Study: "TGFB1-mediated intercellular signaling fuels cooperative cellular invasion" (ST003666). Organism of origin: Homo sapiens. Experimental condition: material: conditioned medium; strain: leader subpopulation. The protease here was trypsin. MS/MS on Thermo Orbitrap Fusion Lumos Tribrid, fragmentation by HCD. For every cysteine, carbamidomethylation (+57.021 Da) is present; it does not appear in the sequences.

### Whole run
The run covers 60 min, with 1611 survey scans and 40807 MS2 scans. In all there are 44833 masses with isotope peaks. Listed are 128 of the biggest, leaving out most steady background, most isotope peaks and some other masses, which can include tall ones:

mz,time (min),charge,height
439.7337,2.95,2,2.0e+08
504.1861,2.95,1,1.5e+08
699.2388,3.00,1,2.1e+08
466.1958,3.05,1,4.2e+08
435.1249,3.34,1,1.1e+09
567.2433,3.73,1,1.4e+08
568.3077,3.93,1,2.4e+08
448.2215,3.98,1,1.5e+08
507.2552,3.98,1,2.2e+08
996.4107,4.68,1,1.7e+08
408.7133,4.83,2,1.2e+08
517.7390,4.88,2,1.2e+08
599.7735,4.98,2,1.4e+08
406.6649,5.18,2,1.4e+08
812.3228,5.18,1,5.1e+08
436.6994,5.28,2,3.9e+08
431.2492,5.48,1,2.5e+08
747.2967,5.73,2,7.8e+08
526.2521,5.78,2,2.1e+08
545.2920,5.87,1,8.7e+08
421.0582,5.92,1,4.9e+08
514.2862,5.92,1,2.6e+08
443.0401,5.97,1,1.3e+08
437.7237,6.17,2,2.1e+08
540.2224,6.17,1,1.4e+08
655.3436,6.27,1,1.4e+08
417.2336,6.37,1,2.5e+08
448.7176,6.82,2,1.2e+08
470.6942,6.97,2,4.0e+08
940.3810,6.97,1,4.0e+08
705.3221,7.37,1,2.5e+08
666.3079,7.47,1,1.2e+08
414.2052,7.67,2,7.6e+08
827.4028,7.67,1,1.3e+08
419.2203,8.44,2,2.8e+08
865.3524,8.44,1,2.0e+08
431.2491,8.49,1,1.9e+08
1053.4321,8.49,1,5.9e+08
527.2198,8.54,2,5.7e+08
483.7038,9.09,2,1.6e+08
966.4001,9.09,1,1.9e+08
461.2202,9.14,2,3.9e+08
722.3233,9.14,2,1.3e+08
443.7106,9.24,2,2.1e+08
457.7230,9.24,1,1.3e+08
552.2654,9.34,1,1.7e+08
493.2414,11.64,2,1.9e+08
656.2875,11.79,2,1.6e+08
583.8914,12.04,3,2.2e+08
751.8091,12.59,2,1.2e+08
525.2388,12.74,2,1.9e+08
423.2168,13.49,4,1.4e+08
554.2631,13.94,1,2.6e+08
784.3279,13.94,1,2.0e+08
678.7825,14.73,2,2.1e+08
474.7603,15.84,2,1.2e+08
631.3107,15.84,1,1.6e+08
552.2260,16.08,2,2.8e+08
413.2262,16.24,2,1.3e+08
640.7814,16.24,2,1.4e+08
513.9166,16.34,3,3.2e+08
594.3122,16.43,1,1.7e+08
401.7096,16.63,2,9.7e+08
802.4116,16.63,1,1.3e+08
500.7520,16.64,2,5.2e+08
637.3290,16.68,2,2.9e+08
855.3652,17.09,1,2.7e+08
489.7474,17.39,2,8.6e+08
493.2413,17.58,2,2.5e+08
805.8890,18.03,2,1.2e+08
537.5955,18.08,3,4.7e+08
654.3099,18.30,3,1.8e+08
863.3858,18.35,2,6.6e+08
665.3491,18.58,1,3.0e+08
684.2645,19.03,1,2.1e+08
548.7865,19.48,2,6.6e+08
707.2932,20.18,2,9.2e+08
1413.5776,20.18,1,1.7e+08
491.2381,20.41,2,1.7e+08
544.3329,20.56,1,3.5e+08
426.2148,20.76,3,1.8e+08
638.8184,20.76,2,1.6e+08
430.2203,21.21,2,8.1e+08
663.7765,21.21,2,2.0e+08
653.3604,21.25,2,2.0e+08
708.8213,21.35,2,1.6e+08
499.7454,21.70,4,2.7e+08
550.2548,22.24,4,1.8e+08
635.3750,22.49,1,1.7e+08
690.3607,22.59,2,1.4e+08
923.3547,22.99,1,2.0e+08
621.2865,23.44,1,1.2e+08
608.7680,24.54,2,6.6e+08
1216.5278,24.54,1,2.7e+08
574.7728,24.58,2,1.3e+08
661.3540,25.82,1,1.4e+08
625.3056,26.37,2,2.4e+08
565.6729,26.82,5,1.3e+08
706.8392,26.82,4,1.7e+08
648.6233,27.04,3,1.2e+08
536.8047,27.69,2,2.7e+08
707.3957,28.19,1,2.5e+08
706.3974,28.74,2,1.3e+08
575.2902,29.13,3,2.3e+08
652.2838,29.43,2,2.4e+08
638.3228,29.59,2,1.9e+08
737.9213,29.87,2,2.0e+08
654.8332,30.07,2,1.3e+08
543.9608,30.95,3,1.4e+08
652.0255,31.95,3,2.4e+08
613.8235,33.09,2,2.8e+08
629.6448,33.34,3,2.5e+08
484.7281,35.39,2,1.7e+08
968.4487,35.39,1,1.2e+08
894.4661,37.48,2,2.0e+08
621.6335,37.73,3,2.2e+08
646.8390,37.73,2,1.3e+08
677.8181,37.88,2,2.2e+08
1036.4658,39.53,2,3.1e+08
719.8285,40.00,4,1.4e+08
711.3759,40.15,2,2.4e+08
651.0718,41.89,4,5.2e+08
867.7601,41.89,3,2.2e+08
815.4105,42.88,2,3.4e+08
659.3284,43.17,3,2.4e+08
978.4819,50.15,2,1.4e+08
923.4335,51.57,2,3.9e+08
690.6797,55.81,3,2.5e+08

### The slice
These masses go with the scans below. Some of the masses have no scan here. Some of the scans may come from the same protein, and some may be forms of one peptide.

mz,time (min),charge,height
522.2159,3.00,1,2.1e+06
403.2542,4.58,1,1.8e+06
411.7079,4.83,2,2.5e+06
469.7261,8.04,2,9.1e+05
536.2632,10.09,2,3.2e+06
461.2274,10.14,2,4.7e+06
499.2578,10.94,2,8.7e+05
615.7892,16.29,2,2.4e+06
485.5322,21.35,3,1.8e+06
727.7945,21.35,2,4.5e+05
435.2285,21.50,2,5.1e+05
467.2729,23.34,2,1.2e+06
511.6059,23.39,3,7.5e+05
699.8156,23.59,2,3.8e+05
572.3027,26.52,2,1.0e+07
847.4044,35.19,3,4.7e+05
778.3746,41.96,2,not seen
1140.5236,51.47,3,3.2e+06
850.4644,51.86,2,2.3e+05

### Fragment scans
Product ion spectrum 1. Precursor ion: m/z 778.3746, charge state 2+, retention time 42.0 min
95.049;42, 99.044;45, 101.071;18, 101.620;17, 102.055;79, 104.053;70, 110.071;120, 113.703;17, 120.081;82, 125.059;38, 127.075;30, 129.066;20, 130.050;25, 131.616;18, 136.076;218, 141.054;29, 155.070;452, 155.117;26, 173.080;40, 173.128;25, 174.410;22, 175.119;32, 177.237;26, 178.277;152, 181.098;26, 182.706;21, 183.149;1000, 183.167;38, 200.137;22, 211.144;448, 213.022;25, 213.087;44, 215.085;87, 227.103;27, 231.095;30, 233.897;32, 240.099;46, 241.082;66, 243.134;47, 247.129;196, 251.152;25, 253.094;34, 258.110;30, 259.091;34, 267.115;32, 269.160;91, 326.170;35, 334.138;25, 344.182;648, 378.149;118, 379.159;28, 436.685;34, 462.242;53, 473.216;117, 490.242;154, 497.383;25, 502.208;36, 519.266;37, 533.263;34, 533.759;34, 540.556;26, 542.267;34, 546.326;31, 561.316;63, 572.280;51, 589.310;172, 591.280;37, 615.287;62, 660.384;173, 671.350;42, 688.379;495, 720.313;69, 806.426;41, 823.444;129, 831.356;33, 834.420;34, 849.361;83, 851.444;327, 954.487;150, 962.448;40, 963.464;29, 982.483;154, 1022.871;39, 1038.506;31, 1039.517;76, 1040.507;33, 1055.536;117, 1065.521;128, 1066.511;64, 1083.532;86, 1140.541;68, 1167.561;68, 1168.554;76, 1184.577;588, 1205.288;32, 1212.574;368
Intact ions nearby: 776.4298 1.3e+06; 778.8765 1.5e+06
Candidate: RGFEVVYMTEPID, near certain
Matched peaks: 102.055 = immonium E | 104.053 = immonium M | 120.081 = immonium F | 136.076 = immonium Y | 247.129 = y2 | 326.170 = y3-H2O | 334.138 = internal-GFE | 344.182 = y3 | 490.242 = b4 | 533.263 = b9-H2O^2 | 533.759 = b9-NH3^2 | 542.267 = b9^2 | 561.316 = a5 | 572.280 = b5-NH3 | 589.310 = b5 | 660.384 = a6 | 671.350 = b6-NH3 | 688.379 = b6 | 823.444 = a7 | 834.420 = b7-NH3 | 851.444 = b7 | 954.487 = a8 | 982.483 = b8 | 1055.536 = a9 | 1065.521 = b9-H2O | 1066.511 = y9 | 1083.532 = b9 | 1184.577 = a10 | 1212.574 = b10

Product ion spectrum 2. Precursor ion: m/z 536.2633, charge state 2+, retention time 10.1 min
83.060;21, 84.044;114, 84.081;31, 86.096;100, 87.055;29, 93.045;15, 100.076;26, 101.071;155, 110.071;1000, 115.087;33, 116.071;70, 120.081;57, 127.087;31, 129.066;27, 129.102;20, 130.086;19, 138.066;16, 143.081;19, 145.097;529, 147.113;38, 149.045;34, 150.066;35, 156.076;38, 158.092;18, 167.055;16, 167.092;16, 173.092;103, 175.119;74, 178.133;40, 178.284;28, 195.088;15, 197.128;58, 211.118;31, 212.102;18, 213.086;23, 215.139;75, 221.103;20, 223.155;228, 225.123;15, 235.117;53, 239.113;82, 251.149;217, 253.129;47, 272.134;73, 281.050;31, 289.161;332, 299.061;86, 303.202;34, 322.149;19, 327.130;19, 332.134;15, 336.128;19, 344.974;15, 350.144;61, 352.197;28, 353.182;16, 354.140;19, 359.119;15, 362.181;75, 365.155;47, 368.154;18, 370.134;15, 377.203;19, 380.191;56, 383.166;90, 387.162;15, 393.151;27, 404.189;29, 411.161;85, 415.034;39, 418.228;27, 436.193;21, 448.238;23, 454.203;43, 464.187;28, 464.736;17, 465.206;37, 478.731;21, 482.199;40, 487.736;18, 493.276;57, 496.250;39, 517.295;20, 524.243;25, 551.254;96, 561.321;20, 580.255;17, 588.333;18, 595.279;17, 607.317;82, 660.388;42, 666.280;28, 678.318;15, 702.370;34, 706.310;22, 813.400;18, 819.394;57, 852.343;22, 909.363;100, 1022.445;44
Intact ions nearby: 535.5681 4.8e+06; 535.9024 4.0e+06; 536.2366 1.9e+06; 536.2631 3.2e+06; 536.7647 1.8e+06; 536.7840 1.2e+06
Candidate: HLEINPDHP, near certain
Matched peaks: 84.044 = immonium E-H2O | 86.096 = immonium L/I | 87.055 = immonium N | 110.071 = immonium H | 116.071 = y1 | 223.155 = a2 | 235.117 = y2-H2O | 251.149 = b2 | 253.129 = y2 | 327.130 = internal-NPD | 350.144 = y3-H2O | 352.197 = a3 | 362.181 = b3-H2O | 368.154 = y3 | 380.191 = b3 | 464.187 = internal-NPDH | 465.206 = y4 | 478.731 = b8^2 | 493.276 = b4 | 607.317 = b5 | 819.394 = b7

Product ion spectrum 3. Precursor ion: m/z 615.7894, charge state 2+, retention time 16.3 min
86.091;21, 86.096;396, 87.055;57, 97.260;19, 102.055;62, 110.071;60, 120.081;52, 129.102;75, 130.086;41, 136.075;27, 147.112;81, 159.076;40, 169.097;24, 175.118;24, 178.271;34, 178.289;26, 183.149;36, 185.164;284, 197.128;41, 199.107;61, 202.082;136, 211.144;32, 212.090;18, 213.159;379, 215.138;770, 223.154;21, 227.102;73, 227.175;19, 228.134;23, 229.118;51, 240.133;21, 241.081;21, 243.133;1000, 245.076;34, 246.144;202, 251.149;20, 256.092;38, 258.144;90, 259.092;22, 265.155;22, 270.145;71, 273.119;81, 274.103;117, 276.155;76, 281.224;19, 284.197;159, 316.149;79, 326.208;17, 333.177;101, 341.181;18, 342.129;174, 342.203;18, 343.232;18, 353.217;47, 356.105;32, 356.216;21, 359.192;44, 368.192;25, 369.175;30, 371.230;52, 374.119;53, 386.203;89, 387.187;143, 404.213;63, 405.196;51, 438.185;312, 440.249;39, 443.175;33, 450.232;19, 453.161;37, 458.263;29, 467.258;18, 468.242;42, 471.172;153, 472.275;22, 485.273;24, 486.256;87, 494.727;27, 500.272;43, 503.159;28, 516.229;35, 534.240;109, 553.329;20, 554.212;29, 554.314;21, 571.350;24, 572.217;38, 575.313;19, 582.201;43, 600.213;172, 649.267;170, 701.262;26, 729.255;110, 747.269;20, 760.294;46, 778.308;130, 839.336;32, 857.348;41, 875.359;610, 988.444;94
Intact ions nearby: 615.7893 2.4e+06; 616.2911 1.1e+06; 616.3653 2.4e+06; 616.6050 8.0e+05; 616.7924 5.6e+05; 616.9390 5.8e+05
Candidate: LELPEDEEEK, near certain
Matched peaks: 86.096 = immonium L/I | 102.055 = immonium E | 129.102 = y1-H2O | 130.086 = y1-NH3 | 147.112 = y1 | 183.149 = internal-LP-CO | 199.107 = internal-PE-CO | 211.144 = internal-LP | 215.138 = a2 | 227.102 = internal-PE | 241.081 = internal-EE-H2O | 243.133 = b2 | 245.076 = internal-ED | 258.144 = y2-H2O | 259.092 = internal-EE | 276.155 = y2 | 342.129 = internal-PED | 356.216 = b3 | 374.119 = internal-EDE | 387.187 = y3-H2O | 405.196 = y3 | 438.185 = y7^2 | 471.172 = internal-PEDE | 494.727 = y8^2 | 503.159 = internal-EDEE | 516.229 = y4-H2O | 534.240 = y4 | 600.213 = internal-PEDEE | 649.267 = y5 | 729.255 = internal-PEDEEE | 760.294 = y6-H2O | 778.308 = y6 | 857.348 = y7-H2O | 875.359 = y7 | 988.444 = y8

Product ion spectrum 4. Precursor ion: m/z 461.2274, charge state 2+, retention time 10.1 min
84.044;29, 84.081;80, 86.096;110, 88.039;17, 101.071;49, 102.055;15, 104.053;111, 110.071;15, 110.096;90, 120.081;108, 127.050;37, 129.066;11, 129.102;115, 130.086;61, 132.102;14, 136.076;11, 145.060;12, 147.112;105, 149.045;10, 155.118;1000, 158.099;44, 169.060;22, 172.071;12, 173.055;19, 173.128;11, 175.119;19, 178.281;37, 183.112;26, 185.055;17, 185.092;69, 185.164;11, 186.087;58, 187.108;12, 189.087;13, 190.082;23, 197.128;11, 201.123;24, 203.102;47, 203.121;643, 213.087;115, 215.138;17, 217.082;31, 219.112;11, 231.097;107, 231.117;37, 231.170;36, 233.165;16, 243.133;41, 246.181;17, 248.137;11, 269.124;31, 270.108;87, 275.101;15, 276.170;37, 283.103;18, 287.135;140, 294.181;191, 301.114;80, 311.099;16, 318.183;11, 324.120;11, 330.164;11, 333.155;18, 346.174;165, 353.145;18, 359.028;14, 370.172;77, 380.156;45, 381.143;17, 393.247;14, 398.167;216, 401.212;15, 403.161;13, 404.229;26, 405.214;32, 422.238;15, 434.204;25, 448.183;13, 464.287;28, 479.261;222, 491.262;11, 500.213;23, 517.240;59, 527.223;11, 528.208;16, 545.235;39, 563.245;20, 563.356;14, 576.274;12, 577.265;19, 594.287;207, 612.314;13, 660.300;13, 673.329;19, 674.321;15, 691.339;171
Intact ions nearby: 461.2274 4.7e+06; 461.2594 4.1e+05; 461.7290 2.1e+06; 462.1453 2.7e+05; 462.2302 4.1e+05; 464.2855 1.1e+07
Candidate: VMPDGQFK, near certain
Matched peaks: 84.044 = immonium Q-NH3 | 84.081 = immonium K-NH3 | 88.039 = immonium D | 101.071 = immonium Q | 104.053 = immonium M | 120.081 = immonium F | 129.102 = y1-H2O | 130.086 = y1-NH3 | 147.112 = y1 | 203.121 = a2 | 231.117 = b2 | 270.108 = internal-PDG | 276.170 = y2-H2O | 294.181 = y2 | 301.114 = internal-DGQ | 333.155 = internal-GQF | 346.174 = y6^2 | 398.167 = internal-PDGQ | 404.229 = y3-H2O | 405.214 = y3-NH3 | 422.238 = y3 | 448.183 = internal-DGQF | 479.261 = y4 | 500.213 = b5 | 545.235 = internal-PDGQF | 576.274 = y5-H2O | 577.265 = y5-NH3 | 594.287 = y5 | 673.329 = y6-H2O | 691.339 = y6

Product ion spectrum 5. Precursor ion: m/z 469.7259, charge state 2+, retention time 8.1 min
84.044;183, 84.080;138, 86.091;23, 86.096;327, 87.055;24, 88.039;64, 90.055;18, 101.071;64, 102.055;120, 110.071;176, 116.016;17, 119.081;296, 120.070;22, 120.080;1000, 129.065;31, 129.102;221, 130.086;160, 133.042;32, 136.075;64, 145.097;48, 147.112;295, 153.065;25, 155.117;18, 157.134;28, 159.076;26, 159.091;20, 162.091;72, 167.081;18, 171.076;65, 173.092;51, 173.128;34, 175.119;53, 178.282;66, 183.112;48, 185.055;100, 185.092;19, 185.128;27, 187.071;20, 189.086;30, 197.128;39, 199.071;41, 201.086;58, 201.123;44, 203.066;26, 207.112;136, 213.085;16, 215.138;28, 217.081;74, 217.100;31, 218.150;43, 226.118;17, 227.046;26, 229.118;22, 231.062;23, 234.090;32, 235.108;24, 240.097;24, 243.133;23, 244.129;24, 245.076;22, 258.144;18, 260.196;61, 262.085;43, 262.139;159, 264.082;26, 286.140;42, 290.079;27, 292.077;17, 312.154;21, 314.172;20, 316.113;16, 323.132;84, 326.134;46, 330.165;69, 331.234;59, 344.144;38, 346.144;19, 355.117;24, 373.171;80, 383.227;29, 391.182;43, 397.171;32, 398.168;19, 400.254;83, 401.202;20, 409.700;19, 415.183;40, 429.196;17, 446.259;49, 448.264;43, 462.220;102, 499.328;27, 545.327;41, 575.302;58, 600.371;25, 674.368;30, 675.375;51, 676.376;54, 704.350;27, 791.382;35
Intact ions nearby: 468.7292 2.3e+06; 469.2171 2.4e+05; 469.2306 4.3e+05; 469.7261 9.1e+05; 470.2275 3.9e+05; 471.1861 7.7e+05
Candidate: FSELAEDK, near certain
Matched peaks: 84.044 = immonium E-H2O | 84.080 = immonium K-NH3 | 86.096 = immonium L/I | 88.039 = immonium D | 102.055 = immonium E | 120.080 = immonium F | 129.102 = y1-H2O | 130.086 = y1-NH3 | 147.112 = y1 | 207.112 = a2 | 217.100 = b2-H2O | 235.108 = b2 | 244.129 = y2-H2O | 262.139 = y2 | 312.154 = internal-SEL-H2O | 314.172 = internal-ELA | 316.113 = internal-AED | 330.165 = internal-SEL | 346.144 = b3-H2O | 373.171 = y3-H2O | 391.182 = y3 | 401.202 = internal-SELA | 429.196 = internal-LAED | 462.220 = y4 | 575.302 = y5 | 704.350 = y6 | 791.382 = y7

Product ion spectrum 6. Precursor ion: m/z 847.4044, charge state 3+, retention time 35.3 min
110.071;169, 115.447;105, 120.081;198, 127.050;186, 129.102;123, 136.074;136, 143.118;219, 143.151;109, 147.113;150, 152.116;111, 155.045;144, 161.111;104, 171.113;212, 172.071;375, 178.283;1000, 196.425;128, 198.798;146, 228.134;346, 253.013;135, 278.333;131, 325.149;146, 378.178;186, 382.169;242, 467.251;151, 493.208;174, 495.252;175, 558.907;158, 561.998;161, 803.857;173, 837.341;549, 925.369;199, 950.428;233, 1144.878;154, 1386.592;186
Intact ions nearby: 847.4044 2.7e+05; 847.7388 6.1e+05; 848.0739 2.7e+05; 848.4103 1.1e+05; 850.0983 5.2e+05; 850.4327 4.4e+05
Candidate: GNLGGIAVDDISINNHISQEDCAK, very likely
Matched peaks: 110.071 = immonium H | 129.102 = y1-H2O | 147.113 = y1 | 155.045 = b2-NH3 | 172.071 = b2 | 228.134 = internal-LGG | 325.149 = b4-NH3 | 378.178 = y3 | 382.169 = b5-NH3 | 493.208 = y4 | 495.252 = b6-NH3 | 837.341 = y7 | 950.428 = y8

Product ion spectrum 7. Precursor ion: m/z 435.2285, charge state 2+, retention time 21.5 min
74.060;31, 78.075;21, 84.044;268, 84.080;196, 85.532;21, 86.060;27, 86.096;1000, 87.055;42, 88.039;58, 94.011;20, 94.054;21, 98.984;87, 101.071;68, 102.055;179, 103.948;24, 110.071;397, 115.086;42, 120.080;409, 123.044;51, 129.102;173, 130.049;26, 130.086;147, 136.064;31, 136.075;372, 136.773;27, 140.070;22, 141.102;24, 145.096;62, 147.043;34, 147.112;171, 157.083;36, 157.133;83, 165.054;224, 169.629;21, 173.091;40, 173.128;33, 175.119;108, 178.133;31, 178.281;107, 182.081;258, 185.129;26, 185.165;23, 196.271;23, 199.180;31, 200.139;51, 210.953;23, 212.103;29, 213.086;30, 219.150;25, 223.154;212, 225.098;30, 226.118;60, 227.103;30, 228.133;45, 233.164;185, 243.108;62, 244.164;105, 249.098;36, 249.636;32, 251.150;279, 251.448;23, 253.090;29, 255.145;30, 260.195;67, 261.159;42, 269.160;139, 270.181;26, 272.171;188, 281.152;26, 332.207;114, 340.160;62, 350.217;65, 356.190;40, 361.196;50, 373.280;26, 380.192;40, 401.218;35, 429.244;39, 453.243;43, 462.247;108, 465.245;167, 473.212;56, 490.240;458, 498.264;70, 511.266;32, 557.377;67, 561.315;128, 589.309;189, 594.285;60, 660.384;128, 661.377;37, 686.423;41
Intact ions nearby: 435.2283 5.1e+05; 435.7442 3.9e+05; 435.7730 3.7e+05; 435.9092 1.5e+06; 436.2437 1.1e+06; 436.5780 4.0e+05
Candidate: none found

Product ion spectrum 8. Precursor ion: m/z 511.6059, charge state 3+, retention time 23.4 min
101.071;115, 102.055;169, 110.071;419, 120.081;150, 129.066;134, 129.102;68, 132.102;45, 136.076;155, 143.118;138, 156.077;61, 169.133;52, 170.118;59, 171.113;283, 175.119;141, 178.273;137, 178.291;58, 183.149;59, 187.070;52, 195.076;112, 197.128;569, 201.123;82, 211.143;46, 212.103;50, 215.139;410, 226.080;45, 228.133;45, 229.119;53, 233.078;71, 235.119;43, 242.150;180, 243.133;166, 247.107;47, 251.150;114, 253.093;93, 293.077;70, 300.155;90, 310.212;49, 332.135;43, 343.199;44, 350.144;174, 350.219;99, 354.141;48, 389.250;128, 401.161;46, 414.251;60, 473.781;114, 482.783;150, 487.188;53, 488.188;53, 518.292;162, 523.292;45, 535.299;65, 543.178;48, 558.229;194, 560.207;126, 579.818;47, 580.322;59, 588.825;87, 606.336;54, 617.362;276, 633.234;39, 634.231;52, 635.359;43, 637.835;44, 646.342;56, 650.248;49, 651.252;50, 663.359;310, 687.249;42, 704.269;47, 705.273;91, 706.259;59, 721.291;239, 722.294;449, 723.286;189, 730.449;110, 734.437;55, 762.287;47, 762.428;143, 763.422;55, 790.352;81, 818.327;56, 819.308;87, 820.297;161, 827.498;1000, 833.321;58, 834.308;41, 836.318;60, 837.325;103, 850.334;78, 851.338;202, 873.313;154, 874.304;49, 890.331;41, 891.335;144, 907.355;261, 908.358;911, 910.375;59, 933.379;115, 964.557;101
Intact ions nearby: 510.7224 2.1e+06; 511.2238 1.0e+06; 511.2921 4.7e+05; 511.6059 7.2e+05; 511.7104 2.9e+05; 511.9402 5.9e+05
Candidate: EINPDHPIVETLR, near certain
Matched peaks: 102.055 = a1 | 110.071 = immonium H | 175.119 = y1 | 215.139 = a2 | 243.133 = b2 | 310.212 = internal-PIV | 350.144 = internal-PDH | 389.250 = y3 | 414.251 = y7^2 | 473.781 = y8-H2O^2 | 482.783 = y8^2 | 518.292 = y4 | 579.818 = y10-H2O^2 | 580.322 = y10-H2O^2 13C | 588.825 = y10^2 | 617.362 = y5 | 730.449 = y6 | 827.498 = y7 | 964.557 = y8

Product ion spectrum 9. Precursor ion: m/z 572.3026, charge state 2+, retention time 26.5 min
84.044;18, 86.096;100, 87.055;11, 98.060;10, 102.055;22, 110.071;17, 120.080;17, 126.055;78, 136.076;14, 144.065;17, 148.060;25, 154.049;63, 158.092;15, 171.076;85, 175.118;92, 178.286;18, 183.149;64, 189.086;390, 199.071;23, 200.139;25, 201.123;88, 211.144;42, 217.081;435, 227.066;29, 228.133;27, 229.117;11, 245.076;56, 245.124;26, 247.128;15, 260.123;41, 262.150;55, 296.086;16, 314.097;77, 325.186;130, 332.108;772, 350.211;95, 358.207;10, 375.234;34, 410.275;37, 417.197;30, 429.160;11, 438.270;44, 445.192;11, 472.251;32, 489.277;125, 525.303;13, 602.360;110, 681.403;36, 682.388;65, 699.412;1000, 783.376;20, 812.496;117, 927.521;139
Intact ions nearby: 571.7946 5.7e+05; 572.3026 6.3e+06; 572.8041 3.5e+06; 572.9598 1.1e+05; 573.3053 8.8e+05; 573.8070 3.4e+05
Candidate: SEDLPLNISR, likely or SEDIPLNLSR, long shot
The sequence fits with Ile and with Leu.
Matched peaks (top candidate): 84.044 = immonium E-H2O | 86.096 = immonium L/I | 87.055 = immonium N | 102.055 = immonium E | 158.092 = y1-NH3 | 175.118 = y1 | 183.149 = internal-LP-CO | 189.086 = a2 | 199.071 = b2-H2O | 200.139 = internal-LN-CO | 201.123 = internal-IS | 211.144 = internal-LP | 217.081 = b2 | 227.066 = internal-ED-H2O | 228.133 = internal-LN | 229.117 = internal-DL | 245.076 = internal-ED | 245.124 = y2-NH3 | 262.150 = y2 | 314.097 = b3-H2O | 325.186 = internal-PLN | 332.108 = b3 | 350.211 = y6^2 | 358.207 = y3-NH3 | 375.234 = y3 | 417.197 = a4 | 438.270 = internal-LPLN | 445.192 = b4 | 472.251 = y4-NH3 | 489.277 = y4 | 525.303 = internal-PLNIS | 602.360 = y5 | 681.403 = y6-H2O | 682.388 = y6-NH3 | 699.412 = y6 | 812.496 = y7 | 927.521 = y8

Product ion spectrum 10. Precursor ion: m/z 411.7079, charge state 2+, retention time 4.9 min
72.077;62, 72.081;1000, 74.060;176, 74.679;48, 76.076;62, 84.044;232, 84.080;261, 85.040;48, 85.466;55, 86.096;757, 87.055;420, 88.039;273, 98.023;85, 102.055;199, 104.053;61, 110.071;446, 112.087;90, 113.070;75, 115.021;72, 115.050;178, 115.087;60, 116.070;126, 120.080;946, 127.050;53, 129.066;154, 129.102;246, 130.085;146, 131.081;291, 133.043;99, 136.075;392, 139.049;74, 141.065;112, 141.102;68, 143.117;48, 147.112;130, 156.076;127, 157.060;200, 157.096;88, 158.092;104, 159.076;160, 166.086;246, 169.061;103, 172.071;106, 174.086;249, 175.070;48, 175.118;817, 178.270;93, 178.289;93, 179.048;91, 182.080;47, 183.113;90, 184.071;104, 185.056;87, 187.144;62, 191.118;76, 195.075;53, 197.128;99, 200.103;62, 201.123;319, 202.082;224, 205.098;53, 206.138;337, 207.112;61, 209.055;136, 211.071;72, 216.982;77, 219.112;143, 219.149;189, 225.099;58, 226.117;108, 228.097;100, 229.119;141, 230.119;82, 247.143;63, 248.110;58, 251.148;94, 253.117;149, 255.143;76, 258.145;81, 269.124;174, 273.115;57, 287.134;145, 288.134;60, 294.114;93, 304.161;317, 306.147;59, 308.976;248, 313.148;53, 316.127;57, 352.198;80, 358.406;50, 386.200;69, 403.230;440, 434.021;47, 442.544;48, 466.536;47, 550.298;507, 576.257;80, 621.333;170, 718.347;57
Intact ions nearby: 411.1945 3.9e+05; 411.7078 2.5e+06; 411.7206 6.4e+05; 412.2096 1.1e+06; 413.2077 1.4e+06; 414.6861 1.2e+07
Candidate: NSAFVER, very likely
Matched peaks: 72.081 = immonium V | 84.044 = immonium E-H2O | 87.055 = a1 | 102.055 = immonium E | 112.087 = immonium R-NH3 | 120.080 = immonium F | 158.092 = y1-NH3 | 174.086 = a2 | 175.118 = y1 | 184.071 = b2-H2O | 185.056 = b2-NH3 | 202.082 = b2 | 273.115 = b3 | 287.134 = y2-NH3 | 304.161 = y2 | 386.200 = y3-NH3 | 403.230 = y3 | 550.298 = y4 | 621.333 = y5

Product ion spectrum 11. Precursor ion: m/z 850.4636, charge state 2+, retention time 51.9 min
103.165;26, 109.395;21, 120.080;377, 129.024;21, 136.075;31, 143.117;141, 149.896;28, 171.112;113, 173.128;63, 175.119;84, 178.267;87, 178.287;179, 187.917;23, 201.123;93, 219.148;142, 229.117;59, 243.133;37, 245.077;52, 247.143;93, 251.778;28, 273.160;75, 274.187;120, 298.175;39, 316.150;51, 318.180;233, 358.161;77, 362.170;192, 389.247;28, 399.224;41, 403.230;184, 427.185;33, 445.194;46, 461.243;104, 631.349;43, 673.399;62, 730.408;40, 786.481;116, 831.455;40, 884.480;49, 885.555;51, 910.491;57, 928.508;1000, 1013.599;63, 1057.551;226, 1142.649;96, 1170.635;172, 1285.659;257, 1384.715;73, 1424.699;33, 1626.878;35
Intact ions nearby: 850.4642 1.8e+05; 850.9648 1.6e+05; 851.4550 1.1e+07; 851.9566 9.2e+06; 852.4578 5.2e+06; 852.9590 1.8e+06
Candidate: SLDEIEQVILVGGATR, near certain
Matched peaks: 173.128 = a2 | 175.119 = y1 | 201.123 = b2 | 316.150 = b3 | 427.185 = b4-H2O | 445.194 = b4 | 461.243 = y5 | 673.399 = y7 | 786.481 = y8 | 885.555 = y9 | 1013.599 = y10 | 1142.649 = y11

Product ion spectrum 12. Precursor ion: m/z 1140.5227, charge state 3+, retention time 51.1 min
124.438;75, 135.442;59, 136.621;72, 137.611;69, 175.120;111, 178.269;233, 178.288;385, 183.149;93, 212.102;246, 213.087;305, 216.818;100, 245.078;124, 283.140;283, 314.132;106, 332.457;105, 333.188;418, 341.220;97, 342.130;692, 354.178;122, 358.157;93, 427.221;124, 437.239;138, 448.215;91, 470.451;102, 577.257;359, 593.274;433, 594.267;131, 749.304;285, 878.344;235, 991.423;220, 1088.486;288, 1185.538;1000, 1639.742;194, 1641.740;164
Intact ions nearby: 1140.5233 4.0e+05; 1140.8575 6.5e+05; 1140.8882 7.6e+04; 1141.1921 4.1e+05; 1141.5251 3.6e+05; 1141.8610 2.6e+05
Candidate: GLGIDEDEVAAEEPNAAVPDEIPPLEGDEDASR, very likely
Matched peaks: 175.120 = y1 | 212.102 = internal-PN | 213.087 = internal-PD | 245.078 = internal-DE | 283.140 = internal-PNA | 333.188 = y3 | 341.220 = b4 | 342.130 = internal-PDE | 354.178 = internal-PNAA | 437.239 = internal-EIPP | 448.215 = y4 | 577.257 = y5 | 593.274 = y11^2 | 749.304 = y7 | 878.344 = y8 | 991.423 = y9 | 1088.486 = y10 | 1185.538 = y11 | 1639.742 = y15

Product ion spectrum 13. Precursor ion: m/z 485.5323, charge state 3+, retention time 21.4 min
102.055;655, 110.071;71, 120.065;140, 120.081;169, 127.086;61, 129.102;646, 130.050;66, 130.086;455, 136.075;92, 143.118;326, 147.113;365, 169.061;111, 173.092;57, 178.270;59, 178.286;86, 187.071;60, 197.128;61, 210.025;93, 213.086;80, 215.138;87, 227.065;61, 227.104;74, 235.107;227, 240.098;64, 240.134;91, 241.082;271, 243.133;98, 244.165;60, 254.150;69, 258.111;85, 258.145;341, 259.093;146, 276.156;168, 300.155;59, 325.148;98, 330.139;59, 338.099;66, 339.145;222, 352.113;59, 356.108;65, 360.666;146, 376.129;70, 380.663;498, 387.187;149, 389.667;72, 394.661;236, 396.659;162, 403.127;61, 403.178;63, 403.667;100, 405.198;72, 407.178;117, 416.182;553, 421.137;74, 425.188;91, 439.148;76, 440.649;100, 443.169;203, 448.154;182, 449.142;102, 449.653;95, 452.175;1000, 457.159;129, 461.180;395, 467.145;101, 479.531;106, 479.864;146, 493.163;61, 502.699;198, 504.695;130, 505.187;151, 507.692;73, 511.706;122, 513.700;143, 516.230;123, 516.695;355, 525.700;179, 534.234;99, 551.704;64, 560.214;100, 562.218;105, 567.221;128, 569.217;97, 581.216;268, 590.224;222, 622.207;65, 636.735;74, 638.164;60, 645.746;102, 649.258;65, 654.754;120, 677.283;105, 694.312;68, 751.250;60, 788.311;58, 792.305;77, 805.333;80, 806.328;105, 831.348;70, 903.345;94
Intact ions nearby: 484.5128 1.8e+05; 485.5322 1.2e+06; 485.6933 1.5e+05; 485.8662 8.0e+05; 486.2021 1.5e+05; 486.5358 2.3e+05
Against scan 3, the neutral mass is about 224.01 Da heavier. Shared peaks include that scan's y1, y2, y3, y4 and y5. Shifted by that mass: scan 3's b2 to 467.145 (b4 here).
Candidate: EGLELPEDEEEK, carrying a calcium ion in place of two protons (+37.947 Da) at an undetermined site, very likely
Matched peaks: 102.055 = a1 | 129.102 = y1-H2O | 130.086 = y1-NH3 | 147.113 = y1 | 169.061 = b2-H2O | 187.071 = b2 | 258.145 = y2-H2O | 276.156 = y2 | 300.155 = b3 | 387.187 = y3-H2O | 405.198 = y3 | 439.148 = a4 | 467.145 = b4 | 479.531 = precursor-H2O^3 | 479.864 = precursor-NH3^3 | 516.230 = y4-H2O | 534.234 = y4 | 562.218 = b5-H2O | 569.217 = y9-H2O^2 | 649.258 = y5 | 654.754 = y11-NH3^2 | 677.283 = b6 | 788.311 = b7-H2O | 806.328 = b7 | 903.345 = b8-H2O

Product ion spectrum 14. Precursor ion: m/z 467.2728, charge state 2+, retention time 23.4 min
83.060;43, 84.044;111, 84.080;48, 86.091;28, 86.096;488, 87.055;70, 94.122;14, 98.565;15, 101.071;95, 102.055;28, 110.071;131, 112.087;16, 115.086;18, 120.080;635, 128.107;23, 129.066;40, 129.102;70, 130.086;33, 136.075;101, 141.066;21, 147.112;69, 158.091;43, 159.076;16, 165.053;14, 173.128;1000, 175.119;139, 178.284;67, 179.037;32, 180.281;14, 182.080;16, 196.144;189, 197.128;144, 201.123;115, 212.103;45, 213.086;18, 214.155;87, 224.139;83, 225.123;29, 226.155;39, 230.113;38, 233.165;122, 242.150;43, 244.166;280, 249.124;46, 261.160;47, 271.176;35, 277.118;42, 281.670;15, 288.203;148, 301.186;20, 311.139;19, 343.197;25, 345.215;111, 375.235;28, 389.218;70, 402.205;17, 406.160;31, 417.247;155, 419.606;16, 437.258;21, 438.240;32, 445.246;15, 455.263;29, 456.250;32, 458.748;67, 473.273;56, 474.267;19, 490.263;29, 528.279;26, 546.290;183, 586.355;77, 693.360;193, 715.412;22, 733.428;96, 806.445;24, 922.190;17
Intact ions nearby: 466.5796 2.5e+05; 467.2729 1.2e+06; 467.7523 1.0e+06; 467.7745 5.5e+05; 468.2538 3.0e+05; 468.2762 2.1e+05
Candidate: SLFLQTPK, near certain
Matched peaks: 84.044 = immonium Q-NH3 | 84.080 = immonium K-NH3 | 86.096 = immonium L/I | 101.071 = immonium Q | 120.080 = immonium F | 129.102 = y1-H2O | 130.086 = y1-NH3 | 147.112 = y1 | 173.128 = a2 | 201.123 = b2 | 212.103 = internal-QT-H2O | 214.155 = internal-LQ-CO | 226.155 = y2-H2O | 230.113 = internal-QT | 233.165 = internal-LF-CO | 242.150 = internal-LQ | 244.166 = y2 | 261.160 = internal-LF | 343.197 = internal-LQT | 345.215 = y3 | 389.218 = internal-FLQ | 455.263 = y4-H2O | 456.250 = y4-NH3 | 473.273 = y4 | 490.263 = internal-FLQT | 586.355 = y5 | 715.412 = y6-H2O | 733.428 = y6

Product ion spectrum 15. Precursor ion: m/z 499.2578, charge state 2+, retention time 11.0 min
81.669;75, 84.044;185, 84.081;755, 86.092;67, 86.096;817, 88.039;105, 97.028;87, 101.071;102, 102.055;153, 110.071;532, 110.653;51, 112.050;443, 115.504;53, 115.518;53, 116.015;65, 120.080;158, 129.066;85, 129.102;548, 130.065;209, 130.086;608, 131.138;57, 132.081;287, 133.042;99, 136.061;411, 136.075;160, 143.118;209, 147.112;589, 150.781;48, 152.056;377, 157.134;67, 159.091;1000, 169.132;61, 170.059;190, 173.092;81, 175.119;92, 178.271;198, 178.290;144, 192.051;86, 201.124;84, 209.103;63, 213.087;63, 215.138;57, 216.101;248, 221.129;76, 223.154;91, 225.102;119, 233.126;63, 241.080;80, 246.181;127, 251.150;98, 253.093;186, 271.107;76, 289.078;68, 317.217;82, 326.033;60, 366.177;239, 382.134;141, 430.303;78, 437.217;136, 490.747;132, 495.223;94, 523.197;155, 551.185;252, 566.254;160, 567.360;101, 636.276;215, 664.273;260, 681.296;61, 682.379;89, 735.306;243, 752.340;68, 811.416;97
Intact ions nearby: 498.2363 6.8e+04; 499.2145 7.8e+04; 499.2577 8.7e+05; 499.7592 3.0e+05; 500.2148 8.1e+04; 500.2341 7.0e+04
Candidate: WEDHLAVK, near certain
Matched peaks: 84.044 = immonium E-H2O | 84.081 = immonium K-NH3 | 86.096 = immonium L/I | 88.039 = immonium D | 102.055 = immonium E | 110.071 = immonium H | 129.102 = y1-H2O | 130.086 = y1-NH3 | 147.112 = y1 | 159.091 = immonium W | 246.181 = y2 | 317.217 = y3 | 366.177 = internal-DHL | 382.134 = internal-EDH | 430.303 = y4 | 490.747 = precursor-NH3^2 | 567.360 = y5 | 681.296 = b5 | 682.379 = y6 | 752.340 = b6

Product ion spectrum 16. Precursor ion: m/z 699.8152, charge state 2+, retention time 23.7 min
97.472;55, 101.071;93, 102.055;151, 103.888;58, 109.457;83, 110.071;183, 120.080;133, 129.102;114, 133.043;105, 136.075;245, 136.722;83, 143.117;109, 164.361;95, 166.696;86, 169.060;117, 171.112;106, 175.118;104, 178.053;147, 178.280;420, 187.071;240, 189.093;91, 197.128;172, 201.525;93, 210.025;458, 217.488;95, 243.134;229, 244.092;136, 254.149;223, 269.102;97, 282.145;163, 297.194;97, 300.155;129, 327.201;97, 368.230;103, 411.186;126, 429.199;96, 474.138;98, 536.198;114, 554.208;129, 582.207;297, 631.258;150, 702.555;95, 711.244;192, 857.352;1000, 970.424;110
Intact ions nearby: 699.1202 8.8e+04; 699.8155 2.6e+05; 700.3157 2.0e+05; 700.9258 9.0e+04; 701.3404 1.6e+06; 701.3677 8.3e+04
Candidate: EGLELPED(-18.01)EEEK, long shot or EGLELPEDE(-18.01)EEK, long shot or EGLELPEDEE(-18.01)EK, long shot or EGLELPEDEEE(-18.01)K, long shot
Same sequence; the site is what is uncertain.
Matched peaks (top candidate): 102.055 = a1 | 129.102 = y1-H2O | 169.060 = b2-H2O | 187.071 = b2 | 282.145 = b3-H2O | 300.155 = b3 | 411.186 = b4-H2O | 429.199 = b4 | 582.207 = internal-PED(-18.01)EE | 631.258 = y5 | 711.244 = internal-PED(-18.01)EEE | 857.352 = y7 | 970.424 = y8

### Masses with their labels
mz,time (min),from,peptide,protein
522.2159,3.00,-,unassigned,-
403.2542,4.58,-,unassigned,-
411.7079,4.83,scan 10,NSAFVER,HSP90AB1 (or a close relative)
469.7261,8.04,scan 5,FSELAEDK,HSP90AB1
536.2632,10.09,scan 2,HLEINPDHP,HSP90AB1 (or a close relative)
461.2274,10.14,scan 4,VMPDGQFK,PRDX1
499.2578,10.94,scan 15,WEDHLAVK,HSP90AB1 (or a close relative)
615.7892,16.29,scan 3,LELPEDEEEK,HSP90AB1 (or a close relative)
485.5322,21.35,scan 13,EGLELPEDEEEK with a calcium ion in place of two protons (+37.947 Da) (unlocalised),HSP90AB1 (or a close relative)
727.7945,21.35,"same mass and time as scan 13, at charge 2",EGLELPEDEEEK with a calcium ion in place of two protons (+37.947 Da) (unlocalised),HSP90AB1 (or a close relative)
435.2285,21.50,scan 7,unassigned,-
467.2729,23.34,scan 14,SLFLQTPK,LDHB
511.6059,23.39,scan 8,EINPDHPIVETLR,HSP90AB1
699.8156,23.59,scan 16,EGLELPED(-18.01)EEEK (only a guess),"HSP90AB1 (or a close relative), if the peptide is right"
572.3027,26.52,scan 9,SEDLPLNISR (I or L uncertain),HSP90AB1 (or a close relative)
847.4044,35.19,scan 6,GNLGGIAVDDISINNHISQEDCAK,NRP1
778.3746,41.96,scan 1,RGFEVVYMTEPID,HSP90AB1
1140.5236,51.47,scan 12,GLGIDEDEVAAEEPNAAVPDEIPPLEGDEDASR,HSP90AB1
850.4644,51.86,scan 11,SLDEIEQVILVGGATR,HYOU1

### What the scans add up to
- Scans 1, 2, 3, 5, 8, 9, 10, 12, 13 and 15: 10 peptides of Heat shock protein HSP 90-beta (HSP90AB1, P08238). These scans cover residues 312-319, 383-392, 416-423, 496-502, 506-518, 539-550, 625-639 and 687-719 of its 724 residues. 6 of the peptides could also come from a close relative. Scan 16 may belong here too.